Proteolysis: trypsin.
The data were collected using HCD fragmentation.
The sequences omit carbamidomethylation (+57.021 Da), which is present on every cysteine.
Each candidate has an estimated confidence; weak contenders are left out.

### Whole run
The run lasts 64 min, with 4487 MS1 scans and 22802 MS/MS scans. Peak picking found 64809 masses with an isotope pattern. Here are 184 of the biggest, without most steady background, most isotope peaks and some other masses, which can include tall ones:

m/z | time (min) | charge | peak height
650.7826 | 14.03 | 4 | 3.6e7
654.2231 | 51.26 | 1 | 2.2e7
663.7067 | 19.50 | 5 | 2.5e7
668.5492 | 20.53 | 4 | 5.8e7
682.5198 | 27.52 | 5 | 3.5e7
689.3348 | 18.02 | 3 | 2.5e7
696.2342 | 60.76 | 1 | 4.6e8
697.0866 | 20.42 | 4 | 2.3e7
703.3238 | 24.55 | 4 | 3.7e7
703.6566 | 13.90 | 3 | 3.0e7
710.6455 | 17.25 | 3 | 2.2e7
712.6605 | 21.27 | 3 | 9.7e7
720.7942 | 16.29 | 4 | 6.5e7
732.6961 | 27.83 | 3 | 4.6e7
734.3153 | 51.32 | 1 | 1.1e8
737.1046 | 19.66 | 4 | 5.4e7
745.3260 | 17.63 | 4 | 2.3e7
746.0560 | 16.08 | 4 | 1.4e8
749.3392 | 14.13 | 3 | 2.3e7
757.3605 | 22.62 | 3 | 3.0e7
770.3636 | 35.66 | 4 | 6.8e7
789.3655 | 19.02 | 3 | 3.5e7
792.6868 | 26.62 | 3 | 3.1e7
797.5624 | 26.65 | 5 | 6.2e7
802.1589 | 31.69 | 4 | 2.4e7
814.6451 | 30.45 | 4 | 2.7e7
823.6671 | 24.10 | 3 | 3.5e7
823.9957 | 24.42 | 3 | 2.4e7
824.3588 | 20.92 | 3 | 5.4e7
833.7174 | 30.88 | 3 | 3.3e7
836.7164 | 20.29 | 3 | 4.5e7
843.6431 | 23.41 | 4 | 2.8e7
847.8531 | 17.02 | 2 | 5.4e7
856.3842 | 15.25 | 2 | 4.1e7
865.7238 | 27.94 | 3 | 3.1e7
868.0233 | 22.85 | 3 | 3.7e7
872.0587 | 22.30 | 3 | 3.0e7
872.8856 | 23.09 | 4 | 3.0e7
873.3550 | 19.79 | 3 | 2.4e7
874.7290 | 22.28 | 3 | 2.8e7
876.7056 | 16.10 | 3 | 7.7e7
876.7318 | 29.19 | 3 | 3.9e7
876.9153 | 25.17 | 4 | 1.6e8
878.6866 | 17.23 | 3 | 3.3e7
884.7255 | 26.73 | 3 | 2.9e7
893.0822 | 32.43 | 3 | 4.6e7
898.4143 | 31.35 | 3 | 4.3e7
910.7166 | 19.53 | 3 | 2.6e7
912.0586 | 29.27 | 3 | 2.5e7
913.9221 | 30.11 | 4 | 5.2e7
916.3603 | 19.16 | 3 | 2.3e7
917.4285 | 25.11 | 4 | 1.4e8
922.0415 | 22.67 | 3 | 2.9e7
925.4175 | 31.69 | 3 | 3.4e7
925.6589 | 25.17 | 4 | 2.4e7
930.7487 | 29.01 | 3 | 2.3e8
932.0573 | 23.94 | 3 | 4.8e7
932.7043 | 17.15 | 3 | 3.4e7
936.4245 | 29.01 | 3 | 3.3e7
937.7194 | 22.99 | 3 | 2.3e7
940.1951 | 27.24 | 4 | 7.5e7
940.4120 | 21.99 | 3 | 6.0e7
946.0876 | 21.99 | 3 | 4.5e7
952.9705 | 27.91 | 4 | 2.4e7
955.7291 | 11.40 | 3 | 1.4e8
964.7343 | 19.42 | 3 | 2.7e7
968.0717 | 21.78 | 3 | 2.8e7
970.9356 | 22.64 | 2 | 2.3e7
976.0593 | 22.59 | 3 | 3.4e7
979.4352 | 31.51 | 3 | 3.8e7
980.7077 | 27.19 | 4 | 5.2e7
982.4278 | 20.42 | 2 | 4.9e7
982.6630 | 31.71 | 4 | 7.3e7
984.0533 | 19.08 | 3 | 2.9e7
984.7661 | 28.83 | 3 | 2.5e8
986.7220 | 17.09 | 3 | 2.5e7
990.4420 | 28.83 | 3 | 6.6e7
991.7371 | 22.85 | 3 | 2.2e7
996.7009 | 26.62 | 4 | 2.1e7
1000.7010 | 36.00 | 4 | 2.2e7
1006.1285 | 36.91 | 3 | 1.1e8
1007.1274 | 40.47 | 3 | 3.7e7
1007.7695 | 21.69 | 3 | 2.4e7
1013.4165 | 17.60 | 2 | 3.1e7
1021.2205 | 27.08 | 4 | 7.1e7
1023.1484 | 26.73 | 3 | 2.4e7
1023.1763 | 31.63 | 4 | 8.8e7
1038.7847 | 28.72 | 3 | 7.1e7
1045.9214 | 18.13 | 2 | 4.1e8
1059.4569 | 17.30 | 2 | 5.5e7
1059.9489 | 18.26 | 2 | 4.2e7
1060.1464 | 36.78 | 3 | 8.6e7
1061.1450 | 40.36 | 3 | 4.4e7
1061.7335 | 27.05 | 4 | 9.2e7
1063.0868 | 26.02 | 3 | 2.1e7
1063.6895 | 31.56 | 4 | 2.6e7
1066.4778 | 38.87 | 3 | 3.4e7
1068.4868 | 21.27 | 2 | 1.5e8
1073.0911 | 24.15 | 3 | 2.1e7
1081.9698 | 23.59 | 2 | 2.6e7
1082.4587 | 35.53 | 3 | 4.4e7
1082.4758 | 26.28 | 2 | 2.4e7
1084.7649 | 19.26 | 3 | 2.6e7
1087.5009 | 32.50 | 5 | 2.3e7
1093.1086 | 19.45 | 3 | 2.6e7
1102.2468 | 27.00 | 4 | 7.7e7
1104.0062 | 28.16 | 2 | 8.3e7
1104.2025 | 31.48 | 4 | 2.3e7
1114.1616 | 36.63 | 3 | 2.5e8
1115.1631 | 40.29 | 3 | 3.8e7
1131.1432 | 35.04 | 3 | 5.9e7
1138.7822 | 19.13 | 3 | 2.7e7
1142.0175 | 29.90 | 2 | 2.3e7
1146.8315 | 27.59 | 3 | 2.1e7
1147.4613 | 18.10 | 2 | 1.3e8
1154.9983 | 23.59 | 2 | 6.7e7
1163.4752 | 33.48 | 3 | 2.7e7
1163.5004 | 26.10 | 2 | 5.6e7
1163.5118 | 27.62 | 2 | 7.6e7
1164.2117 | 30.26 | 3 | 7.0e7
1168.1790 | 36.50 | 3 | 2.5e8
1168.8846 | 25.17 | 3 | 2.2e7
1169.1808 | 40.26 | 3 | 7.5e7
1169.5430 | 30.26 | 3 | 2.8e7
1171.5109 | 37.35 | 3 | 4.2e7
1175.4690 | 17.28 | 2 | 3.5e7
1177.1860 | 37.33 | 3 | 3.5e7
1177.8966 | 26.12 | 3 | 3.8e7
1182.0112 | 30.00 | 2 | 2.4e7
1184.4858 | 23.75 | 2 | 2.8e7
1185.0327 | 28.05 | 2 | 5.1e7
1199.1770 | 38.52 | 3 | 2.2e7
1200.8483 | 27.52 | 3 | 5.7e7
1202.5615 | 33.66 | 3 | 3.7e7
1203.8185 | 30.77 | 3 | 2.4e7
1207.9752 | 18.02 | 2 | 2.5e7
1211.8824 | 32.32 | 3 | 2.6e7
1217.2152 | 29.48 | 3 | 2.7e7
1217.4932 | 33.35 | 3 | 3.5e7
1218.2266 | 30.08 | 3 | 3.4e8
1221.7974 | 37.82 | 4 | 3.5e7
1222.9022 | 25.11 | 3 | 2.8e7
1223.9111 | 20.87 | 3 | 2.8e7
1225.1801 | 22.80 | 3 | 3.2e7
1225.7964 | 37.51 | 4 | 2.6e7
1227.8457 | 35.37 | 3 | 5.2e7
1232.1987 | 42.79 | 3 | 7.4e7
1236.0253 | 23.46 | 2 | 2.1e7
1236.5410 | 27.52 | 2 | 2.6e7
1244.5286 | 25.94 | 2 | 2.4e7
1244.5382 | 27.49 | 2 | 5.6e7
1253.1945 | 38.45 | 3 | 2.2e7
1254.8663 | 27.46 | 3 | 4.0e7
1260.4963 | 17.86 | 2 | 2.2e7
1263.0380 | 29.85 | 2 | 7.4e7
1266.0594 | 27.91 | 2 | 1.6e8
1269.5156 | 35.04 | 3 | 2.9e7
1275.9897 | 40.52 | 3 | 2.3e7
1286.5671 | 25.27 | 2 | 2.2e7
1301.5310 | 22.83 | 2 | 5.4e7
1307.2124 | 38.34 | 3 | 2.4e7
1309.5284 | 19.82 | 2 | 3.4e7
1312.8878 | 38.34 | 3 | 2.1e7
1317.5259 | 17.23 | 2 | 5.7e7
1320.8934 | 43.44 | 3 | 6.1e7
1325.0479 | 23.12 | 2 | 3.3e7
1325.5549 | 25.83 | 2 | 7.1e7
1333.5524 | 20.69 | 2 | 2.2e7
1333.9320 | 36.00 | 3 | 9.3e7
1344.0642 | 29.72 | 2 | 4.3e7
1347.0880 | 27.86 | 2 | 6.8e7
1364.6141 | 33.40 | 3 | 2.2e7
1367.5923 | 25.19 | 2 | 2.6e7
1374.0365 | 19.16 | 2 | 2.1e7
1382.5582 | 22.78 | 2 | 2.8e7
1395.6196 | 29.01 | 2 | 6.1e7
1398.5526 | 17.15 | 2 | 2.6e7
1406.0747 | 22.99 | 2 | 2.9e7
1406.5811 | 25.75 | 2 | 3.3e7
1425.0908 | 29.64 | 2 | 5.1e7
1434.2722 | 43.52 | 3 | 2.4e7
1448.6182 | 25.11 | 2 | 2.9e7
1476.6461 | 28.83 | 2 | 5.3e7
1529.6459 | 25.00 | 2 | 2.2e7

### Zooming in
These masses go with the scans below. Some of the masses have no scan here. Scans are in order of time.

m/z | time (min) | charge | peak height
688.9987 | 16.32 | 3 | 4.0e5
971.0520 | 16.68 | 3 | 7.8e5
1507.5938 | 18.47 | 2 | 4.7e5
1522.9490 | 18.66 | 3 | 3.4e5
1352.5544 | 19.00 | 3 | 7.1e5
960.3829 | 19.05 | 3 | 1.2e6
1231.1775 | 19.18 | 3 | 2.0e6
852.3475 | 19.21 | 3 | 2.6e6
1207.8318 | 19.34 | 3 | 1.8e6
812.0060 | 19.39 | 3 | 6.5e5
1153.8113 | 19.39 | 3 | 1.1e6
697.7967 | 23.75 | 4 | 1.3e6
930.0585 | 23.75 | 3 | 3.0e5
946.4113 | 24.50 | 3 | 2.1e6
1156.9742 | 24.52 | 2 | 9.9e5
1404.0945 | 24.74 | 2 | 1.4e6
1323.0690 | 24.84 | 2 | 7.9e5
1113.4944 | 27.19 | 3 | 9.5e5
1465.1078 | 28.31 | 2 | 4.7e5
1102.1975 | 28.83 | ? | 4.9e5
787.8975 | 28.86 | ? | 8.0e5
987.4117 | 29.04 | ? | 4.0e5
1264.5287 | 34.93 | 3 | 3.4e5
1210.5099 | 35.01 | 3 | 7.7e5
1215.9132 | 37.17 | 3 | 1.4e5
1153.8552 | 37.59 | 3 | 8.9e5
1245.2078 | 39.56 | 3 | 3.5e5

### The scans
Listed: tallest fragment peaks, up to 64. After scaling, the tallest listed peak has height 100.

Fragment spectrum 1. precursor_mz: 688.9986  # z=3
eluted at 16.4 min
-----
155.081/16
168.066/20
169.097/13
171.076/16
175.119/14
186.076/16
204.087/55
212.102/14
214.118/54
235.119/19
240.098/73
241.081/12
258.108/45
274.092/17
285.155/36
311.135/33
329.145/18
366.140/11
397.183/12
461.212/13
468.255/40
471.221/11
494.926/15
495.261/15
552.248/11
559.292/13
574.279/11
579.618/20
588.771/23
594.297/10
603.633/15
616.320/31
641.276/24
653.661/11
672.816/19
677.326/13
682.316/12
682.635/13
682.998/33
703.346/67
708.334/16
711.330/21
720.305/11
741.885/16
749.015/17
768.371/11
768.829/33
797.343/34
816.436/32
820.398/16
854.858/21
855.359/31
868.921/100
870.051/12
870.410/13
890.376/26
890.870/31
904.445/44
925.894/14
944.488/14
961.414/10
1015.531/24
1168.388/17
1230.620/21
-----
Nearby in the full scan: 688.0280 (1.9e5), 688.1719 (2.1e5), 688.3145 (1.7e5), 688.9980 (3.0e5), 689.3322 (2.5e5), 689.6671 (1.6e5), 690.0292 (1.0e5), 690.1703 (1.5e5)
Matched peaks: 169.097 -> internal AP, 175.119 -> y1+, 240.098 -> b2-H2O+, 241.081 -> b2-NH3+, 258.108 -> b2+, 311.135 -> b3-H2O+, 329.145 -> b3+, 552.248 -> b6-H2O+, 559.292 -> y4+, 579.618 -> y16+++, 616.320 -> y5+, 672.816 -> b13-H2O++, 682.998 -> precursor-H2O+++, 703.346 -> y6+, 768.371 -> y14-NH3++, 816.436 -> y7+, 820.398 -> y15++, 868.921 -> y16++, 904.445 -> y17++, 944.488 -> y8+, 1015.531 -> y9+, 1230.620 -> y11+
What it could be: {"EQAPSGQHSQAQLSGQQQR": "almost certain"}

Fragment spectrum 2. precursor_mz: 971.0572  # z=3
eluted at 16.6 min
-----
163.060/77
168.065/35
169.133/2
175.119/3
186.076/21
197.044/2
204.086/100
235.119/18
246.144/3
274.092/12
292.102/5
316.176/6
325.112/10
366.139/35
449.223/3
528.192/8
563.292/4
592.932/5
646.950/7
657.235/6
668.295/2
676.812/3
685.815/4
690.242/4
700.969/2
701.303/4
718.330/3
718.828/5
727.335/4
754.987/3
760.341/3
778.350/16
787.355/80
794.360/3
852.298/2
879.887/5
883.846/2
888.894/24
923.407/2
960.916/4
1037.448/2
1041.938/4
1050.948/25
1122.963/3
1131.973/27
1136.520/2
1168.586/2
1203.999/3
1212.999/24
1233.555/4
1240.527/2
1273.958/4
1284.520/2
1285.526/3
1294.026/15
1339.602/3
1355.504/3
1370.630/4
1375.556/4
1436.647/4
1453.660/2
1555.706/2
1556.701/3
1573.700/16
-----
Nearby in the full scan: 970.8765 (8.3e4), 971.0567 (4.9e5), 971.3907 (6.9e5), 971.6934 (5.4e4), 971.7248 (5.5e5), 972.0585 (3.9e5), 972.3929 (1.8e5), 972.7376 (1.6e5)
Matched peaks: 168.065 -> ox HexNAc-2H2O, 175.119 -> y1+, 186.076 -> ox HexNAc-H2O, 204.086 -> ox HexNAc, 235.119 -> b2+, 316.176 -> b3-H2O+, 366.139 -> ox HexHexNAc, 528.192 -> ox Hex2HexNAc, 563.292 -> y4+, 592.932 -> Y2+++, 646.950 -> Y3+++, 685.815 -> Y0++, 700.969 -> Y4+++, 701.303 -> Y4+++ isotope, 754.987 -> Y5+++, 787.355 -> Y1++, 794.360 -> y6+, 888.894 -> Y2++, 923.407 -> y7+, 1037.448 -> y8+, 1050.948 -> Y4++, 1131.973 -> Y5++, 1136.520 -> y9+, 1233.555 -> y10+, 1370.630 -> Y0+, 1573.700 -> Y1+
What it could be: {"HPVNECAPYQR with an N-glycan of about 1541 Da, composition not settled": "highly likely"}

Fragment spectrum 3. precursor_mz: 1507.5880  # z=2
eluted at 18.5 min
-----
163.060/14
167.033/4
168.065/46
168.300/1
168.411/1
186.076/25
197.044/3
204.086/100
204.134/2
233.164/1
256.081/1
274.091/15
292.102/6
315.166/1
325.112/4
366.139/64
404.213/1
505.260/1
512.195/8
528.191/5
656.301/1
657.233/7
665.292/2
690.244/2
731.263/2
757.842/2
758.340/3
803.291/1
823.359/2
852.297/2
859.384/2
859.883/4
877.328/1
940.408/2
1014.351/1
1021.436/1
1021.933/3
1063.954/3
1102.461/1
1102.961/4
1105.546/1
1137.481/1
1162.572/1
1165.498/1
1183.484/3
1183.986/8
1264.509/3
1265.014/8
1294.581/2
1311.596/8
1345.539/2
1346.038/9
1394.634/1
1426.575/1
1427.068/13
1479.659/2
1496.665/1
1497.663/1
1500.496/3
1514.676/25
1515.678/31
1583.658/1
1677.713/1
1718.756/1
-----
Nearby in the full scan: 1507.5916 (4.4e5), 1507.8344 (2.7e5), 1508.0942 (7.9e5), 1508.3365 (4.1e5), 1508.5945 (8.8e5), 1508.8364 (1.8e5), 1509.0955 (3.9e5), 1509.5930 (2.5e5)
Matched peaks: 168.065 -> ox HexNAc-2H2O, 186.076 -> ox HexNAc-H2O, 204.086 -> ox HexNAc, 204.134 -> y2+, 233.164 -> a2+, 315.166 -> y3-H2O+, 366.139 -> ox HexHexNAc, 404.213 -> y4+, 505.260 -> y5+, 528.191 -> ox Hex2HexNAc, 656.301 -> Y0++, 665.292 -> y6+, 757.842 -> Y1++, 758.340 -> Y1++ isotope, 823.359 -> y8+, 859.384 -> Y2++, 859.883 -> Y2++ isotope, 940.408 -> Y3++, 1021.436 -> Y4++, 1021.933 -> Y4++ isotope, 1102.461 -> Y5++, 1165.498 -> b11+, 1311.596 -> Y0+, 1514.676 -> Y1+, 1515.678 -> Y1+ isotope
What it could be: {"FLNNGTCTAEGK carrying about 1703 Da of N-glycan of unsettled composition": "highly likely"}

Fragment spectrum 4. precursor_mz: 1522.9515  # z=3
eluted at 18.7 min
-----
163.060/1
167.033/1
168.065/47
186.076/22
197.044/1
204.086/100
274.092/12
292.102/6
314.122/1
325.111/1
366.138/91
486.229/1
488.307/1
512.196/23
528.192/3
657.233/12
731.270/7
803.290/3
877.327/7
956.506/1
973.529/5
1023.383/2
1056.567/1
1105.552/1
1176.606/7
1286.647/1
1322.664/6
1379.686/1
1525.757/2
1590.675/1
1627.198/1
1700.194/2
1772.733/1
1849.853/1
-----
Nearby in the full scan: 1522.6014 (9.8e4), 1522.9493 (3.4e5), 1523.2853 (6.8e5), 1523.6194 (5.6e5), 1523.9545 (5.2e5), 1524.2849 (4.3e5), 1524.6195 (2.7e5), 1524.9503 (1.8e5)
Matched peaks: none
What it could be: unknown

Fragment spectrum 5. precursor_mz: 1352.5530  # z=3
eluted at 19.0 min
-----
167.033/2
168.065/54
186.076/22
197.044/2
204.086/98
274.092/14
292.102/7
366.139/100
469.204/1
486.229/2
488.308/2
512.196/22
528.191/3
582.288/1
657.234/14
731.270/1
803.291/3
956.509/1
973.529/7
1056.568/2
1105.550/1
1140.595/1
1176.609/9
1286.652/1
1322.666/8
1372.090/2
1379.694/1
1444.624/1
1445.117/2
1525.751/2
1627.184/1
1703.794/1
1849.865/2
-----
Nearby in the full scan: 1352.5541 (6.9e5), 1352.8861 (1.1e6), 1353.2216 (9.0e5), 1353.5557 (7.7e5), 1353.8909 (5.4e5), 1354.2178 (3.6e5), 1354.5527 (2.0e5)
Matched peaks: none
What it could be: none found

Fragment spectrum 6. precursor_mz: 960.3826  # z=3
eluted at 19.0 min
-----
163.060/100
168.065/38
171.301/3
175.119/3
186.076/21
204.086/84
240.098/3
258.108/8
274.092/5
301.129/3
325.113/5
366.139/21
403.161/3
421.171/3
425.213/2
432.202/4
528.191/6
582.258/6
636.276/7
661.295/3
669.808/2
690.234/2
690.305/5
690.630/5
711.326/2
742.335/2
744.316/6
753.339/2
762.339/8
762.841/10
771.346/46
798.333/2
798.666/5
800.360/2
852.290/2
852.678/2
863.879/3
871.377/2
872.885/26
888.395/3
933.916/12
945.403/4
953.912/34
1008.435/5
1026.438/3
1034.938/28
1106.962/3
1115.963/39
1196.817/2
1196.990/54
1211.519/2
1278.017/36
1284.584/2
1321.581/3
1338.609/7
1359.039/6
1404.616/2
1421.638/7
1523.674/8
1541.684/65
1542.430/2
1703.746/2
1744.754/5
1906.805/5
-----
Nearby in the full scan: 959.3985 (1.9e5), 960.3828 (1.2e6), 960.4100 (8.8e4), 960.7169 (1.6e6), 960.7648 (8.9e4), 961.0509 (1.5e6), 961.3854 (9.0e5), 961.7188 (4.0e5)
Matched peaks: 168.065 -> ox HexNAc-2H2O, 175.119 -> y1+, 186.076 -> ox HexNAc-H2O, 204.086 -> ox HexNAc, 240.098 -> b2-H2O+, 258.108 -> b2+, 366.139 -> ox HexHexNAc, 403.161 -> b3-H2O+, 421.171 -> b3+, 425.213 -> y3+, 528.191 -> ox Hex2HexNAc, 582.258 -> Y2+++, 636.276 -> Y3+++, 669.808 -> Y0++, 744.316 -> Y5+++, 771.346 -> Y1++, 800.360 -> b6+, 872.885 -> Y2++, 953.912 -> Y3++, 1034.938 -> Y4++, 1115.963 -> Y5++, 1338.609 -> Y0+, 1541.684 -> Y1+, 1744.754 -> Y2+, 1906.805 -> Y3+
What it could be: {"EQYIHENYSR carrying about 1541 Da of N-glycan of unsettled composition": "highly likely"}

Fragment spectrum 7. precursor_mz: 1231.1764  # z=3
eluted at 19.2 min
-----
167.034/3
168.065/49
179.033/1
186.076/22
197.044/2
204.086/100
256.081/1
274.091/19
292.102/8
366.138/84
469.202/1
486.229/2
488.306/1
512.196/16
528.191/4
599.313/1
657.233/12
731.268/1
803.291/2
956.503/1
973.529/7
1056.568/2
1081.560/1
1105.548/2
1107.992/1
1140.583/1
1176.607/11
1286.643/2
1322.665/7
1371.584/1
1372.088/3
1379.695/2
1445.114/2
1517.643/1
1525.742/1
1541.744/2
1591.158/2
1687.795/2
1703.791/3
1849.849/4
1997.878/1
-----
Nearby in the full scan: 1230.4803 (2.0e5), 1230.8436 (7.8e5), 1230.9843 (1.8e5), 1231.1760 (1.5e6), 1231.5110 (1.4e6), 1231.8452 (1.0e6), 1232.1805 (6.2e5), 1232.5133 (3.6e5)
Matched peaks: 168.065 -> ox HexNAc-2H2O, 186.076 -> ox HexNAc-H2O, 204.086 -> ox HexNAc, 274.091 -> ox NeuAc-H2O, 292.102 -> ox NeuAc, 366.138 -> ox HexHexNAc, 469.202 -> b5-NH3+, 486.229 -> b5+, 488.306 -> y4+, 512.196 -> ox HexHexNAcFuc, 528.191 -> ox Hex2HexNAc, 599.313 -> b6+, 657.233 -> ox HexHexNAcNeuAc, 973.529 -> Y0+, 1176.607 -> Y1+, 1322.665 -> Y1+Fuc+, 1379.695 -> Y2+, 1525.742 -> Y2+Fuc+, 1541.744 -> Y3+, 1703.791 -> Y4+
What it could be: {"N(+2715.96)GTNVIVEK picked at isotope +2": "highly likely"}

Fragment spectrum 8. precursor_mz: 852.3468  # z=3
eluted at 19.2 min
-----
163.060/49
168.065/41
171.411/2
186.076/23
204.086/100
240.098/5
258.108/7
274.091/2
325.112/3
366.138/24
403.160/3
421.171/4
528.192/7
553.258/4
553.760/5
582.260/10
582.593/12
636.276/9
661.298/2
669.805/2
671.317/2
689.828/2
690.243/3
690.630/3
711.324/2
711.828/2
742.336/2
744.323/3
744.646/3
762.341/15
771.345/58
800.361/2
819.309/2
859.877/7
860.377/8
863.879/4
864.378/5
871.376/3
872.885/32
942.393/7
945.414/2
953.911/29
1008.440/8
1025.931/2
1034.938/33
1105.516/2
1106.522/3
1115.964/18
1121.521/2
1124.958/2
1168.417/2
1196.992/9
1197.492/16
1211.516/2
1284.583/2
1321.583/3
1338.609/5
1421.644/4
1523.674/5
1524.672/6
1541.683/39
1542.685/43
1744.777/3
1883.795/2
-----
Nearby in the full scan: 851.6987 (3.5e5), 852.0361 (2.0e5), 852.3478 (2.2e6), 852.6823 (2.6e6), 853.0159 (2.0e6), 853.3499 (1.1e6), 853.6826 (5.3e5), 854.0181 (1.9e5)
Matched peaks: 168.065 -> ox HexNAc-2H2O, 186.076 -> ox HexNAc-H2O, 204.086 -> ox HexNAc, 240.098 -> b2-H2O+, 258.108 -> b2+, 366.138 -> ox HexHexNAc, 403.160 -> b3-H2O+, 421.171 -> b3+, 528.192 -> ox Hex2HexNAc, 582.260 -> Y2+++, 582.593 -> Y2+++ isotope, 636.276 -> Y3+++, 669.805 -> Y0++, 671.317 -> b5+, 744.323 -> Y5+++, 771.345 -> Y1++, 800.361 -> b6+, 872.885 -> Y2++, 953.911 -> Y3++, 1034.938 -> Y4++, 1115.964 -> Y5++, 1338.609 -> Y0+, 1541.683 -> Y1+, 1542.685 -> Y1+ isotope, 1744.777 -> Y2+
What it could be: {"EQYIHEN(+1216.42)YSR": "highly likely"}

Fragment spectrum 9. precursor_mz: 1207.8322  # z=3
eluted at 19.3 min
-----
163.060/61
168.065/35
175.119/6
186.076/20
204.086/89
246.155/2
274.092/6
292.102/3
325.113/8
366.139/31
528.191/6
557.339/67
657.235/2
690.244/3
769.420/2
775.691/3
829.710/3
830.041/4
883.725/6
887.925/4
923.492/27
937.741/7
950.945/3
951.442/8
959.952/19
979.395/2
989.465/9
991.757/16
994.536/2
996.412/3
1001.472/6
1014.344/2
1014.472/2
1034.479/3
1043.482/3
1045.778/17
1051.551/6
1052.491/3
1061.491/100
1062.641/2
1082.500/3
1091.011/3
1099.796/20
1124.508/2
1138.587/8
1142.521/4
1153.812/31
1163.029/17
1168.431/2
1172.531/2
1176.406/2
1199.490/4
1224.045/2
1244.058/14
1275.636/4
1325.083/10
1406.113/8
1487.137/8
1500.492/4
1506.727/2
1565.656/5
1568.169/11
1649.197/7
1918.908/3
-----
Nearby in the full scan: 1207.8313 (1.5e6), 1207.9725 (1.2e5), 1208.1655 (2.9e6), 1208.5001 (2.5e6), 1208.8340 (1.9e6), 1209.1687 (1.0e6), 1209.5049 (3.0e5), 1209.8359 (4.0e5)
Matched peaks: 168.065 -> ox HexNAc-2H2O, 175.119 -> y1+, 186.076 -> ox HexNAc-H2O, 204.086 -> ox HexNAc, 246.155 -> y2+, 366.139 -> ox HexHexNAc, 528.191 -> ox Hex2HexNAc, 557.339 -> y5+, 769.420 -> y7+, 775.691 -> Y2+++, 829.710 -> Y3+++, 830.041 -> Y3+++ isotope, 883.725 -> Y4+++, 887.925 -> y19++, 923.492 -> y9+, 937.741 -> Y5+++, 959.952 -> Y0++, 994.536 -> y10+, 996.412 -> b12+, 1051.551 -> y11+, 1061.491 -> Y1++, 1138.587 -> y12+, 1163.029 -> Y2++, 1244.058 -> Y3++, 1275.636 -> y13+, 1325.083 -> Y4++, 1406.113 -> Y5++, 1506.727 -> y16+, 1918.908 -> Y0+
What it could be: {"GSPGNGSSHSGAPGPDPTLAR plus an N-glycan near 1703 Da; its composition is open": "highly likely"}

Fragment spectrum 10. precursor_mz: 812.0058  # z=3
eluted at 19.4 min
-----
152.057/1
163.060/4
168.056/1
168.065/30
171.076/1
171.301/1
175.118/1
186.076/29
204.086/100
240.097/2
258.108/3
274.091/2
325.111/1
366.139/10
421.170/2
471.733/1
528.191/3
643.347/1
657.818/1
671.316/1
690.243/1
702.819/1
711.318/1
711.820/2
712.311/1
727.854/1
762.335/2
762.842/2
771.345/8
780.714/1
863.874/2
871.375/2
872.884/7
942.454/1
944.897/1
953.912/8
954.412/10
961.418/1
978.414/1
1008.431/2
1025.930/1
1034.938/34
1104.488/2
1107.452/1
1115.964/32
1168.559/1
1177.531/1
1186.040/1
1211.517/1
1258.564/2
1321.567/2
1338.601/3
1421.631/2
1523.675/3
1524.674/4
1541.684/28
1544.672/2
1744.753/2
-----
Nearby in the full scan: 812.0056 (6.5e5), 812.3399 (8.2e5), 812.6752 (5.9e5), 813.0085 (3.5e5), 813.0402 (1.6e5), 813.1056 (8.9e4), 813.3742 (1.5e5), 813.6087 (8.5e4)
Matched peaks: 168.065 -> ox HexNAc-2H2O, 175.118 -> y1+, 186.076 -> ox HexNAc-H2O, 204.086 -> ox HexNAc, 240.097 -> b2-H2O+, 258.108 -> b2+, 366.139 -> ox HexHexNAc, 421.170 -> b3+, 528.191 -> ox Hex2HexNAc, 671.316 -> b5+, 771.345 -> Y1++, 872.884 -> Y2++, 953.912 -> Y3++, 954.412 -> Y3++ isotope, 1034.938 -> Y4++, 1115.964 -> Y5++, 1338.601 -> Y0+, 1541.684 -> Y1+, 1744.753 -> Y2+
What it could be: {"EQYIHEN(+1095.40)YSR": "highly likely"}

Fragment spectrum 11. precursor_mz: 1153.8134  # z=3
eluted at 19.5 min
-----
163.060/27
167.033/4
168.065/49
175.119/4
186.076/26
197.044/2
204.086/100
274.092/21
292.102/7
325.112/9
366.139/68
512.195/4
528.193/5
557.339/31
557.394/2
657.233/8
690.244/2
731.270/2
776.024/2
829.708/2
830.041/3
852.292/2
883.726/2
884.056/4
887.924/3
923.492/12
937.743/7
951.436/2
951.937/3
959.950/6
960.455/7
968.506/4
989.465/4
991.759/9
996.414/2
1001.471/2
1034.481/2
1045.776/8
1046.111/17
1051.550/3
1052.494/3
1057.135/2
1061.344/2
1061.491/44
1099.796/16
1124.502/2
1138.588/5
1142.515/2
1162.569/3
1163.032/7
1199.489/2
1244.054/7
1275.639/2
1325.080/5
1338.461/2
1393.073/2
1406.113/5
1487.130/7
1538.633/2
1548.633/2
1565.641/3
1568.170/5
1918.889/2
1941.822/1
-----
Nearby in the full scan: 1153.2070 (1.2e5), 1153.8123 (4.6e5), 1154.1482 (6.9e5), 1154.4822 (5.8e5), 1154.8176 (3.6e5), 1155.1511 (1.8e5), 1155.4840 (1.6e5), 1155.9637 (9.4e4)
Matched peaks: 168.065 -> ox HexNAc-2H2O, 175.119 -> y1+, 186.076 -> ox HexNAc-H2O, 204.086 -> ox HexNAc, 366.139 -> ox HexHexNAc, 528.193 -> ox Hex2HexNAc, 557.339 -> y5+, 829.708 -> Y3+++, 830.041 -> Y3+++ isotope, 883.726 -> Y4+++, 884.056 -> Y4+++ isotope, 887.924 -> y19++, 923.492 -> y9+, 937.743 -> Y5+++, 959.950 -> Y0++, 960.455 -> Y0++ isotope, 996.414 -> b12+, 1051.550 -> y11+, 1061.491 -> Y1++, 1138.588 -> y12+, 1163.032 -> Y2++, 1244.054 -> Y3++, 1275.639 -> y13+, 1325.080 -> Y4++, 1406.113 -> Y5++, 1918.889 -> Y0+
What it could be: {"GSPGNGSSHSGAPGPDPTLAR with an N-glycan of about 1541 Da, composition not settled": "highly likely"}

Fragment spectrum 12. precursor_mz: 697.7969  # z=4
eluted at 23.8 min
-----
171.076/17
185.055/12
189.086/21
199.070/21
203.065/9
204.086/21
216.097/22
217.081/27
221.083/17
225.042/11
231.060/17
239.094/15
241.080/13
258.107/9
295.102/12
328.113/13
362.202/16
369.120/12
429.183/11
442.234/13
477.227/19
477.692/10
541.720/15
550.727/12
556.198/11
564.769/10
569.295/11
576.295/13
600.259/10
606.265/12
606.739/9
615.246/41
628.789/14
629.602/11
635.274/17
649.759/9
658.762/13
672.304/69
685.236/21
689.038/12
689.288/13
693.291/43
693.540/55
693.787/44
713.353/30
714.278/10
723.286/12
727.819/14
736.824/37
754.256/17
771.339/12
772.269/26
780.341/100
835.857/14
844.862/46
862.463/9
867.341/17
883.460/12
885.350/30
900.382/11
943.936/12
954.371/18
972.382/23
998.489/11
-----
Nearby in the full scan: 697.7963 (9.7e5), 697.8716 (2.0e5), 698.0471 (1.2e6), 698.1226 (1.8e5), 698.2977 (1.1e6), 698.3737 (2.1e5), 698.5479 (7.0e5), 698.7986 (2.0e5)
Matched peaks: 171.076 -> internal ST-H2O, 189.086 -> internal ST, 199.070 -> internal ES-H2O, 203.065 -> a2+, 216.097 -> internal SQ, 217.081 -> internal ES, 231.060 -> b2+, 258.107 -> internal QE, 362.202 -> y3+, 442.234 -> y8++, 477.227 -> y4+, 477.692 -> b9-H2O++, 541.720 -> b10-H2O++, 550.727 -> b10++, 556.198 -> b5+, 576.295 -> y5+, 606.265 -> y16+++, 606.739 -> b11-NH3++, 615.246 -> b11++, 628.789 -> y11++, 635.274 -> y17+++, 649.759 -> b12-H2O++, 658.762 -> b12++, 672.304 -> y12++, 685.236 -> b6+, 693.291 -> precursor-H2O++++, 693.540 -> precursor-NH3++++, 693.787 -> precursor-NH3++++ isotope, 713.353 -> y6+, 714.278 -> b13-H2O++, 723.286 -> b13++, 727.819 -> y13-H2O++, 736.824 -> y13++, 754.256 -> b7-H2O+, 771.339 -> y14-H2O++, 772.269 -> b7+, 780.341 -> y14++, 835.857 -> y15-H2O++, 844.862 -> y15++, 867.341 -> b8-H2O+, 883.460 -> y8+, 885.350 -> b8+, 900.382 -> y16-NH3++, 954.371 -> b9-H2O+, 972.382 -> b9+, 998.489 -> y9+
What it could be: {"DDSTHESLSQESESEEDGIHVDSQK": "almost certain"}

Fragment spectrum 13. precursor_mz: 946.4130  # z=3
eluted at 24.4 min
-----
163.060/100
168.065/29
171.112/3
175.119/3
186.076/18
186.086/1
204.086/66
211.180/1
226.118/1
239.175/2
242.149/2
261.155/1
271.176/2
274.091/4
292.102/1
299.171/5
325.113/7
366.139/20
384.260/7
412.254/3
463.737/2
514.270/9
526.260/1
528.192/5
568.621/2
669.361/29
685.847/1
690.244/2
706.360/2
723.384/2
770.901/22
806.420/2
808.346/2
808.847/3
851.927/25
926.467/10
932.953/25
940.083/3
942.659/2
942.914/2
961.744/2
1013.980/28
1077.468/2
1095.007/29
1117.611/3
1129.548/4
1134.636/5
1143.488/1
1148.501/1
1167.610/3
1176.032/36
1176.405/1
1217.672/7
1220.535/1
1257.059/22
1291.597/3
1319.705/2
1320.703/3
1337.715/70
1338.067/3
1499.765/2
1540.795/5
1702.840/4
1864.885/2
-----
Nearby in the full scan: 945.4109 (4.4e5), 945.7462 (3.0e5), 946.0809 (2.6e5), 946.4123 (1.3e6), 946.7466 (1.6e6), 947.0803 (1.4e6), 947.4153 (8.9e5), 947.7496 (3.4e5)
Matched peaks: 168.065 -> ox HexNAc-2H2O, 171.112 -> b2+, 175.119 -> y1+, 186.076 -> ox HexNAc-H2O, 204.086 -> ox HexNAc, 242.149 -> b3+, 271.176 -> a4+, 299.171 -> b4+, 366.139 -> ox HexHexNAc, 384.260 -> a5+, 412.254 -> b5+, 514.270 -> Y2+++, 528.192 -> ox Hex2HexNAc, 669.361 -> Y1++, 706.360 -> y6-NH3+, 723.384 -> y6+, 770.901 -> Y2++, 851.927 -> Y3++, 932.953 -> Y4++, 1013.980 -> Y5++, 1134.636 -> Y0+, 1337.715 -> Y1+, 1540.795 -> Y2+, 1702.840 -> Y3+, 1864.885 -> Y4+
What it could be: {"GIAGLPSLHNR plus an N-glycan near 1703 Da; its composition is open": "highly likely"}

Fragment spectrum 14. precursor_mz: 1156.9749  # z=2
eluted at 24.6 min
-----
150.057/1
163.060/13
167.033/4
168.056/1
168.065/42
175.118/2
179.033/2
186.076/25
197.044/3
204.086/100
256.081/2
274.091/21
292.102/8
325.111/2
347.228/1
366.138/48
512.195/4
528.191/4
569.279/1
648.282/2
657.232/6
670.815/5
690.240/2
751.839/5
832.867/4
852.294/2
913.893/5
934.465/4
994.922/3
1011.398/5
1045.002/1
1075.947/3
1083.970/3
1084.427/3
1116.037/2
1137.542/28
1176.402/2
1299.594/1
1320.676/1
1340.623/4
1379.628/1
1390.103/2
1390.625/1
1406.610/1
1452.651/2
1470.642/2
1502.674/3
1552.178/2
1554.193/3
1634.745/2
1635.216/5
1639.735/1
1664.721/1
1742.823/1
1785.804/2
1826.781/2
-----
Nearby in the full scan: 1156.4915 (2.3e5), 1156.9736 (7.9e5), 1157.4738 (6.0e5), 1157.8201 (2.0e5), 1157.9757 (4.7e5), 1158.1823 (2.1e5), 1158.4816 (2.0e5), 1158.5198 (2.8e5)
Matched peaks: none
What it could be: unassigned

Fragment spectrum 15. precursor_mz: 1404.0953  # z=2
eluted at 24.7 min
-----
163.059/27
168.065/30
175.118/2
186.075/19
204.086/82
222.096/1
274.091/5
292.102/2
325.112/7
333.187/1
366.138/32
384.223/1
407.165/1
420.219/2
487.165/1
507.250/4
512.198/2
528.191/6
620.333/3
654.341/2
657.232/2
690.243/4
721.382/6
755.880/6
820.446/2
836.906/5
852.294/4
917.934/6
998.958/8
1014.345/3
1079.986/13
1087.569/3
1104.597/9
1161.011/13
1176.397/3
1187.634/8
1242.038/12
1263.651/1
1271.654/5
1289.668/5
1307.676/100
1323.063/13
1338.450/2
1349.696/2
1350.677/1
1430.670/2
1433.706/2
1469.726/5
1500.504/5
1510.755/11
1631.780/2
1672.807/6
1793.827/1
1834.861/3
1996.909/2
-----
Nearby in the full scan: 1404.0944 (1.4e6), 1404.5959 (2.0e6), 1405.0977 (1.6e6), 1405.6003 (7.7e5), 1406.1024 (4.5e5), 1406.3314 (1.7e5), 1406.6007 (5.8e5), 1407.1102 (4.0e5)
Matched peaks: 168.065 -> ox HexNAc-2H2O, 175.118 -> y1+, 186.075 -> ox HexNAc-H2O, 204.086 -> ox HexNAc, 333.187 -> y3+, 366.138 -> ox HexHexNAc, 384.223 -> b4+, 420.219 -> y4+, 507.250 -> y5+, 528.191 -> ox Hex2HexNAc, 620.333 -> y6+, 654.341 -> Y1++, 721.382 -> y7+, 755.880 -> Y2++, 820.446 -> y8+, 836.906 -> Y3++, 917.934 -> Y4++, 998.958 -> Y5++, 1104.597 -> Y0+, 1307.676 -> Y1+, 1510.755 -> Y2+, 1672.807 -> Y3+, 1834.861 -> Y4+, 1996.909 -> Y5+
What it could be: {"GLNVTLSSTGR, glycosylated (about 1703 Da of glycan, composition uncertain)": "highly likely"}

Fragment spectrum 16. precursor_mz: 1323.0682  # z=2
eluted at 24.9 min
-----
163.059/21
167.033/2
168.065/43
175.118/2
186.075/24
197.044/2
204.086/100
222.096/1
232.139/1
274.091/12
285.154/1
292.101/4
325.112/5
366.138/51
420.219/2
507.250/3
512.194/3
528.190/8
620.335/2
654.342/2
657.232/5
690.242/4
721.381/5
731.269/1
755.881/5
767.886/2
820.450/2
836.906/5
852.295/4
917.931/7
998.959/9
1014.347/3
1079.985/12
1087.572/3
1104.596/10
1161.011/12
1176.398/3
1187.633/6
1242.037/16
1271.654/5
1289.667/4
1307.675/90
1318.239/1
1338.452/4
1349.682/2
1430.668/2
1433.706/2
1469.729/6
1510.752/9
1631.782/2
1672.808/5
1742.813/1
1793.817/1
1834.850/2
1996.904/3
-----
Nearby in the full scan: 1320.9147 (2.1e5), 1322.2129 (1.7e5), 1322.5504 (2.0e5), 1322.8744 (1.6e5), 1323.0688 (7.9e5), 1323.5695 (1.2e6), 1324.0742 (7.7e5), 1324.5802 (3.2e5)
Matched peaks: 168.065 -> ox HexNAc-2H2O, 175.118 -> y1+, 186.075 -> ox HexNAc-H2O, 204.086 -> ox HexNAc, 232.139 -> y2+, 285.154 -> b3+, 366.138 -> ox HexHexNAc, 420.219 -> y4+, 507.250 -> y5+, 528.190 -> ox Hex2HexNAc, 620.335 -> y6+, 654.342 -> Y1++, 721.381 -> y7+, 755.881 -> Y2++, 820.450 -> y8+, 836.906 -> Y3++, 917.931 -> Y4++, 998.959 -> Y5++, 1104.596 -> Y0+, 1307.675 -> Y1+, 1510.752 -> Y2+, 1672.808 -> Y3+, 1834.850 -> Y4+, 1996.904 -> Y5+
What it could be: {"GLNVTLSSTGR with an N-glycan of about 1541 Da, composition not settled": "highly likely"}

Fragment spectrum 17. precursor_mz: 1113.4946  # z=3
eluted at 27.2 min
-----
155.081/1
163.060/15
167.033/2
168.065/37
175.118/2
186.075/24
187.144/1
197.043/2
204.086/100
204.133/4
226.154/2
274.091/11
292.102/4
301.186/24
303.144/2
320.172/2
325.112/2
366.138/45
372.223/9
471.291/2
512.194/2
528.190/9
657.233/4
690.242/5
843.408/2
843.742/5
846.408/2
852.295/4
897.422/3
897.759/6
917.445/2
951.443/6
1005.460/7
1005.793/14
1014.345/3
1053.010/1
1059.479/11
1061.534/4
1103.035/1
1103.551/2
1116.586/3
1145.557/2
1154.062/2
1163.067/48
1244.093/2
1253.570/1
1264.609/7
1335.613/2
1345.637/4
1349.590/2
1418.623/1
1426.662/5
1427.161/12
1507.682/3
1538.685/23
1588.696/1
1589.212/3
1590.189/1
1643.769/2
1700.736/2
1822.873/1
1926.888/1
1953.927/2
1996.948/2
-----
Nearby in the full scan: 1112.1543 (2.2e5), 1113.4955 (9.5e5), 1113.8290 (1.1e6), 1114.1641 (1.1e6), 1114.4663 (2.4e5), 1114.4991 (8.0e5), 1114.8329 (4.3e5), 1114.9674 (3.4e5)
Matched peaks: 155.081 -> internal PG, 168.065 -> ox HexNAc-2H2O, 186.075 -> ox HexNAc-H2O, 204.086 -> ox HexNAc, 204.133 -> y2+, 301.186 -> y3+, 303.144 -> b2-NH3+, 320.172 -> b2+, 366.138 -> ox HexHexNAc, 372.223 -> y4+, 471.291 -> y5+, 528.190 -> ox Hex2HexNAc, 843.408 -> Y2+++, 843.742 -> Y2+++ isotope, 846.408 -> b7+, 897.422 -> Y3+++, 897.759 -> Y3+++ isotope, 917.445 -> b8+, 1005.460 -> Y5+++, 1005.793 -> Y5+++ isotope, 1061.534 -> Y0++, 1163.067 -> Y1++, 1264.609 -> Y2++, 1345.637 -> Y3++, 1426.662 -> Y4++, 1427.161 -> Y4++ isotope, 1507.682 -> Y5++
What it could be: {"YRPENSVANDTGFTVVAPGK plus an N-glycan near 1216 Da; its composition is open": "highly likely"}

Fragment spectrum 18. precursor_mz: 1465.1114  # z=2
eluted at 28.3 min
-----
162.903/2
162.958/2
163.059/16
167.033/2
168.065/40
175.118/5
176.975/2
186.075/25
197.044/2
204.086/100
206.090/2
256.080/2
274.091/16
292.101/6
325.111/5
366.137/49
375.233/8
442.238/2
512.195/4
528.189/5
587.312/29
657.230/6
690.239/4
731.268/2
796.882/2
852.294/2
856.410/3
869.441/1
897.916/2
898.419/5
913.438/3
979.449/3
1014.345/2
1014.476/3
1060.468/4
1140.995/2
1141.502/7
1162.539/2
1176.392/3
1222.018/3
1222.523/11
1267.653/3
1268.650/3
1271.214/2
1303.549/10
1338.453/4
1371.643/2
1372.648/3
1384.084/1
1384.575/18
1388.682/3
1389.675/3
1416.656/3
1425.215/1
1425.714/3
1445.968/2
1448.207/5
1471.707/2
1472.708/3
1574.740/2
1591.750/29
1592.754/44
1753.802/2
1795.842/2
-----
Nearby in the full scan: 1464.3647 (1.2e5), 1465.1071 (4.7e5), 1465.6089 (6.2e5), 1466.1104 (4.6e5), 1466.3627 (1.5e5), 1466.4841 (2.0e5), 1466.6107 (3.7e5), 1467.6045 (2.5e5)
Matched peaks: 168.065 -> ox HexNAc-2H2O, 175.118 -> y1+, 186.075 -> ox HexNAc-H2O, 204.086 -> ox HexNAc, 366.137 -> ox HexHexNAc, 375.233 -> y3+, 528.189 -> ox Hex2HexNAc, 587.312 -> y5+, 856.410 -> y8+, 897.916 -> Y2++, 898.419 -> Y2++ isotope, 913.438 -> y9+, 1014.476 -> y10+, 1140.995 -> Y5++, 1388.682 -> Y0+, 1389.675 -> Y0+ isotope, 1591.750 -> Y1+, 1592.754 -> Y1+ isotope
What it could be: {"LNFTGPGDPDSIR carrying about 1541 Da of N-glycan of unsettled composition": "highly likely"}

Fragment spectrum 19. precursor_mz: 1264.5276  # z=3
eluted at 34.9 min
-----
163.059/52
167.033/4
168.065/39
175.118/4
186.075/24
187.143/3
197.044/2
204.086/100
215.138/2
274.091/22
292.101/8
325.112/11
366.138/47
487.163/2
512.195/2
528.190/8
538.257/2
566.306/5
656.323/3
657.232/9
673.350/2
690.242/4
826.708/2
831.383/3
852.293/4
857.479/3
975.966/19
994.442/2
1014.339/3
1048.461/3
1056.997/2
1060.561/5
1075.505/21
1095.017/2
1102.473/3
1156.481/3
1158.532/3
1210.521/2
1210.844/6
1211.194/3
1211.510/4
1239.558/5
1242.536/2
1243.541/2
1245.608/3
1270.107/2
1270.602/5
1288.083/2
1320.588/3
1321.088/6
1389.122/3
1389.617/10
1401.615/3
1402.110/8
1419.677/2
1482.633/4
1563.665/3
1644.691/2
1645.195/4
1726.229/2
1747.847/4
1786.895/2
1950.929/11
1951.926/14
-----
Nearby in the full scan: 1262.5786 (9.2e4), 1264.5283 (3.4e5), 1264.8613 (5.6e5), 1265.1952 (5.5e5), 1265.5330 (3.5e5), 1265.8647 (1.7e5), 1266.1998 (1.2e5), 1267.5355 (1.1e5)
Matched peaks: 168.065 -> ox HexNAc-2H2O, 186.075 -> ox HexNAc-H2O, 187.143 -> a2+, 204.086 -> ox HexNAc, 215.138 -> b2+, 274.091 -> ox NeuAc-H2O, 292.101 -> ox NeuAc, 366.138 -> ox HexHexNAc, 512.195 -> ox HexHexNAcFuc, 528.190 -> ox Hex2HexNAc, 538.257 -> y9++, 656.323 -> b7-NH3+, 657.232 -> ox HexHexNAcNeuAc, 673.350 -> b7+, 826.708 -> Y4+++, 831.383 -> y7+, 975.966 -> Y1++, 1075.505 -> y9+, 1158.532 -> Y3++, 1239.558 -> Y4++, 1245.608 -> y11+, 1320.588 -> Y5++, 1321.088 -> Y5++ isotope, 1419.677 -> y13+, 1747.847 -> Y0+, 1950.929 -> Y1+, 1951.926 -> Y1+ isotope
What it could be: {"TLNSSGLPFGSYTFEK, glycosylated (about 2044 Da of glycan, composition uncertain)": "highly likely"}

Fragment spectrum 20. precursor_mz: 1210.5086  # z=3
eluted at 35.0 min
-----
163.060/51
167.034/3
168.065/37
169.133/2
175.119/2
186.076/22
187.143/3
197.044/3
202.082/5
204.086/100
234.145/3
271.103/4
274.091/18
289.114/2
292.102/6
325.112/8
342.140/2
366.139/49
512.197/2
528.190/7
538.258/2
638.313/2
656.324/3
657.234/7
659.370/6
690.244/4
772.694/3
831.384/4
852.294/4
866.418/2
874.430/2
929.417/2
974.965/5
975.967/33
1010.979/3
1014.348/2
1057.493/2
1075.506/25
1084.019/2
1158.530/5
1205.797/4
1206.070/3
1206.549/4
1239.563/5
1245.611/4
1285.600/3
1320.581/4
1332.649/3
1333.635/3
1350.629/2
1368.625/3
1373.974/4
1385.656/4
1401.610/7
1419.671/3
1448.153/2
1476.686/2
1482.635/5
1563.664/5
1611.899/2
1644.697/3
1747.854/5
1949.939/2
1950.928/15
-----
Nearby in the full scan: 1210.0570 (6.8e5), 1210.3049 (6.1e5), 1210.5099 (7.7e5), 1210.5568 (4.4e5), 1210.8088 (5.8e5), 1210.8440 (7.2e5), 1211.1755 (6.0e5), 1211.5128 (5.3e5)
Matched peaks: 168.065 -> ox HexNAc-2H2O, 186.076 -> ox HexNAc-H2O, 187.143 -> a2+, 202.082 -> internal NS, 204.086 -> ox HexNAc, 271.103 -> internal NSS-H2O, 274.091 -> ox NeuAc-H2O, 289.114 -> internal NSS, 292.102 -> ox NeuAc, 366.139 -> ox HexHexNAc, 512.197 -> ox HexHexNAcFuc, 528.190 -> ox Hex2HexNAc, 538.258 -> y9++, 656.324 -> b7-NH3+, 657.234 -> ox HexHexNAcNeuAc, 772.694 -> Y3+++, 831.384 -> y7+, 874.430 -> Y0++, 975.967 -> Y1++, 1057.493 -> y9-H2O+, 1075.506 -> y9+, 1158.530 -> Y3++, 1239.563 -> Y4++, 1245.611 -> y11+, 1320.581 -> Y5++, 1332.649 -> y12+, 1419.671 -> y13+, 1747.854 -> Y0+, 1950.928 -> Y1+
What it could be: {"TLNSSGLPFGSYTFEK with an N-glycan of about 1882 Da, composition not settled": "highly likely"}

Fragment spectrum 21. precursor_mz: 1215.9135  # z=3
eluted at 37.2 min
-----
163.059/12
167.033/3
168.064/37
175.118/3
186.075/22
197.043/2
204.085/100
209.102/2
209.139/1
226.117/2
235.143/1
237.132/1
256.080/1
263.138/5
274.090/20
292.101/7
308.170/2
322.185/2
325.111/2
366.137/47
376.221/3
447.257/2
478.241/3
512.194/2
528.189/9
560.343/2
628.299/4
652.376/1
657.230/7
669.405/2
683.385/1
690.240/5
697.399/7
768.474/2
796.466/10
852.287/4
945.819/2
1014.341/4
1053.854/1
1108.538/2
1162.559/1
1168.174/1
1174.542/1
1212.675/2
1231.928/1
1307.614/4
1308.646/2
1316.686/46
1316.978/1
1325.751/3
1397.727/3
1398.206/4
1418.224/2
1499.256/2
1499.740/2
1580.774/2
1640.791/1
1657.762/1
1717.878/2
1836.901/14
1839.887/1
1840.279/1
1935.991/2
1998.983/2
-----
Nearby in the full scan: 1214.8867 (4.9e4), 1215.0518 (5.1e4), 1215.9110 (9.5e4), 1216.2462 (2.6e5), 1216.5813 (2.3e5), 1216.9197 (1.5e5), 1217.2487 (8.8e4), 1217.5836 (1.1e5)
Matched peaks: 168.064 -> ox HexNAc-2H2O, 175.118 -> y1+, 186.075 -> ox HexNAc-H2O, 204.085 -> ox HexNAc, 209.102 -> internal AH, 209.139 -> internal HV-CO, 235.143 -> a2+, 237.132 -> internal HV, 263.138 -> b2+, 308.170 -> internal AHV, 322.185 -> internal IAH, 366.137 -> ox HexHexNAc, 376.221 -> b3+, 478.241 -> y4+, 528.189 -> ox Hex2HexNAc, 560.343 -> b5+, 669.405 -> a6+, 697.399 -> b6+, 768.474 -> a7+, 796.466 -> b7+, 945.819 -> Y2+++, 1053.854 -> Y4+++, 1212.675 -> b11+, 1316.686 -> Y1++, 1325.751 -> b12+, 1418.224 -> Y2++, 1499.256 -> Y3++
What it could be: {"VYIIAHVPVGYLPSSQNITAMR, glycosylated (about 1216 Da of glycan, composition uncertain)": "highly likely"}

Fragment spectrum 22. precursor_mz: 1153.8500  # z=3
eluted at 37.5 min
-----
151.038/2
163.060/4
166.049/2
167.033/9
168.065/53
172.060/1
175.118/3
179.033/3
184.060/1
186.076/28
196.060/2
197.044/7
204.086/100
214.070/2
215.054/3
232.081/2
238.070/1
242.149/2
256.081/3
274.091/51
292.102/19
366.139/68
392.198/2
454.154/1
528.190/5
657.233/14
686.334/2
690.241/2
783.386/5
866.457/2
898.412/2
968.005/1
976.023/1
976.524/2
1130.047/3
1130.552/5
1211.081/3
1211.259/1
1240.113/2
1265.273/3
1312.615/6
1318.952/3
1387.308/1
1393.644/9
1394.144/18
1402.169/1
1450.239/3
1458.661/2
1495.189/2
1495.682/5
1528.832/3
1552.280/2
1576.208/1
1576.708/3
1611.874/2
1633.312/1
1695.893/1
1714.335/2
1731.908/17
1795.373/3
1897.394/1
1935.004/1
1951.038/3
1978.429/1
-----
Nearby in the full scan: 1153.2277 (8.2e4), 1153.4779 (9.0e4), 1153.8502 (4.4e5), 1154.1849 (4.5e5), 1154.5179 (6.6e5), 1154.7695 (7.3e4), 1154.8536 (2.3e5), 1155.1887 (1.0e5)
Matched peaks: none
What it could be: none found

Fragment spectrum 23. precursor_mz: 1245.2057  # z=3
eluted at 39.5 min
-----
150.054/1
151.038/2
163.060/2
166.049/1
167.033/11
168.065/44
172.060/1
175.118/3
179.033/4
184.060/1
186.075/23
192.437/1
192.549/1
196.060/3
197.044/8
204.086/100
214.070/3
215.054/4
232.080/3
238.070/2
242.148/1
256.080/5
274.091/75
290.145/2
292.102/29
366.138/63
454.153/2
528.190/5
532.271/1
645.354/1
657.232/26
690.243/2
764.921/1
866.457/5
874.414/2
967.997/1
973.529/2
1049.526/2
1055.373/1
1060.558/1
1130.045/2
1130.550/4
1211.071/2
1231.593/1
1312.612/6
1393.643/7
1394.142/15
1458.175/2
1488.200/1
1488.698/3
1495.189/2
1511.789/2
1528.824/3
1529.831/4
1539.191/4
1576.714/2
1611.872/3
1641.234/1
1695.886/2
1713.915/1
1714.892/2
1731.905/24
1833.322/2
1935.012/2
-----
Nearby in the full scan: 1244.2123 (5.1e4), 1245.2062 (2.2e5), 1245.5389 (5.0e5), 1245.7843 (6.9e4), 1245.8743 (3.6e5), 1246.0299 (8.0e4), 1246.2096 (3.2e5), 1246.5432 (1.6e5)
Matched peaks: 168.065 -> ox HexNAc-2H2O, 175.118 -> y1+, 186.075 -> ox HexNAc-H2O, 204.086 -> ox HexNAc, 242.148 -> b3+, 274.091 -> ox NeuAc-H2O, 290.145 -> y2+, 292.102 -> ox NeuAc, 366.138 -> ox HexHexNAc, 528.190 -> ox Hex2HexNAc, 532.271 -> y4+, 645.354 -> y5+, 657.232 -> ox HexHexNAcNeuAc, 764.921 -> Y0++, 967.997 -> Y2++, 973.529 -> y8+, 1060.558 -> y9+, 1130.045 -> Y4++, 1130.550 -> Y4++ isotope, 1211.071 -> Y5++, 1528.824 -> Y0+, 1529.831 -> Y0+ isotope, 1731.905 -> Y1+
What it could be: {"LGALN(+2204.77)SSLQLLEDR": "highly likely"}

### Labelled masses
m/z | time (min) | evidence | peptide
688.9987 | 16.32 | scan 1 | EQAPSGQHSQAQLSGQQQR
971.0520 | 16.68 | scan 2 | HPVNECAPYQR carrying about 1541 Da of N-glycan of unsettled composition
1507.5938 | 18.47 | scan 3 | FLNNGTCTAEGK plus an N-glycan near 1703 Da; its composition is open
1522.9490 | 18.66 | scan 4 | unassigned
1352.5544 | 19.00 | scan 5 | unassigned
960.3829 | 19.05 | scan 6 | EQYIHENYSR with an N-glycan of about 1541 Da, composition not settled
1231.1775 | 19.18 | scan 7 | N(+2715.96)GTNVIVEK picked at isotope +2
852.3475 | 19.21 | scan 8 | EQYIHEN(+1216.42)YSR
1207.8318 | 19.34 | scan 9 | GSPGNGSSHSGAPGPDPTLAR, glycosylated (about 1703 Da of glycan, composition uncertain)
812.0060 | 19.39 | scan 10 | EQYIHEN(+1095.40)YSR
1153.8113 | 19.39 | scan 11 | GSPGNGSSHSGAPGPDPTLAR with an N-glycan of about 1541 Da, composition not settled
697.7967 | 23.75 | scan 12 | DDSTHESLSQESESEEDGIHVDSQK
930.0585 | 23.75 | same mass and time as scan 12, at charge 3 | DDSTHESLSQESESEEDGIHVDSQK
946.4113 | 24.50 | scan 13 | GIAGLPSLHNR, glycosylated (about 1703 Da of glycan, composition uncertain)
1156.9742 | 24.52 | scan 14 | unassigned
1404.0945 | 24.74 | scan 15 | GLNVTLSSTGR plus an N-glycan near 1703 Da; its composition is open
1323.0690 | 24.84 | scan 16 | GLNVTLSSTGR, glycosylated (about 1541 Da of glycan, composition uncertain)
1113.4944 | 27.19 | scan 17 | YRPENSVANDTGFTVVAPGK with an N-glycan of about 1216 Da, composition not settled
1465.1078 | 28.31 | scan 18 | LNFTGPGDPDSIR carrying about 1541 Da of N-glycan of unsettled composition
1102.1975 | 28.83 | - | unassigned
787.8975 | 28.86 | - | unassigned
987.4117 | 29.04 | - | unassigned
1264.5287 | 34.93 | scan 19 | TLNSSGLPFGSYTFEK plus an N-glycan near 2044 Da; its composition is open
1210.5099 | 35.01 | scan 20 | TLNSSGLPFGSYTFEK, glycosylated (about 1882 Da of glycan, composition uncertain)
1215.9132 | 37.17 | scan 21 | VYIIAHVPVGYLPSSQNITAMR with an N-glycan of about 1216 Da, composition not settled
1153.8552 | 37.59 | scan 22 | unassigned
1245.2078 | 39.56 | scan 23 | LGALN(+2204.77)SSLQLLEDR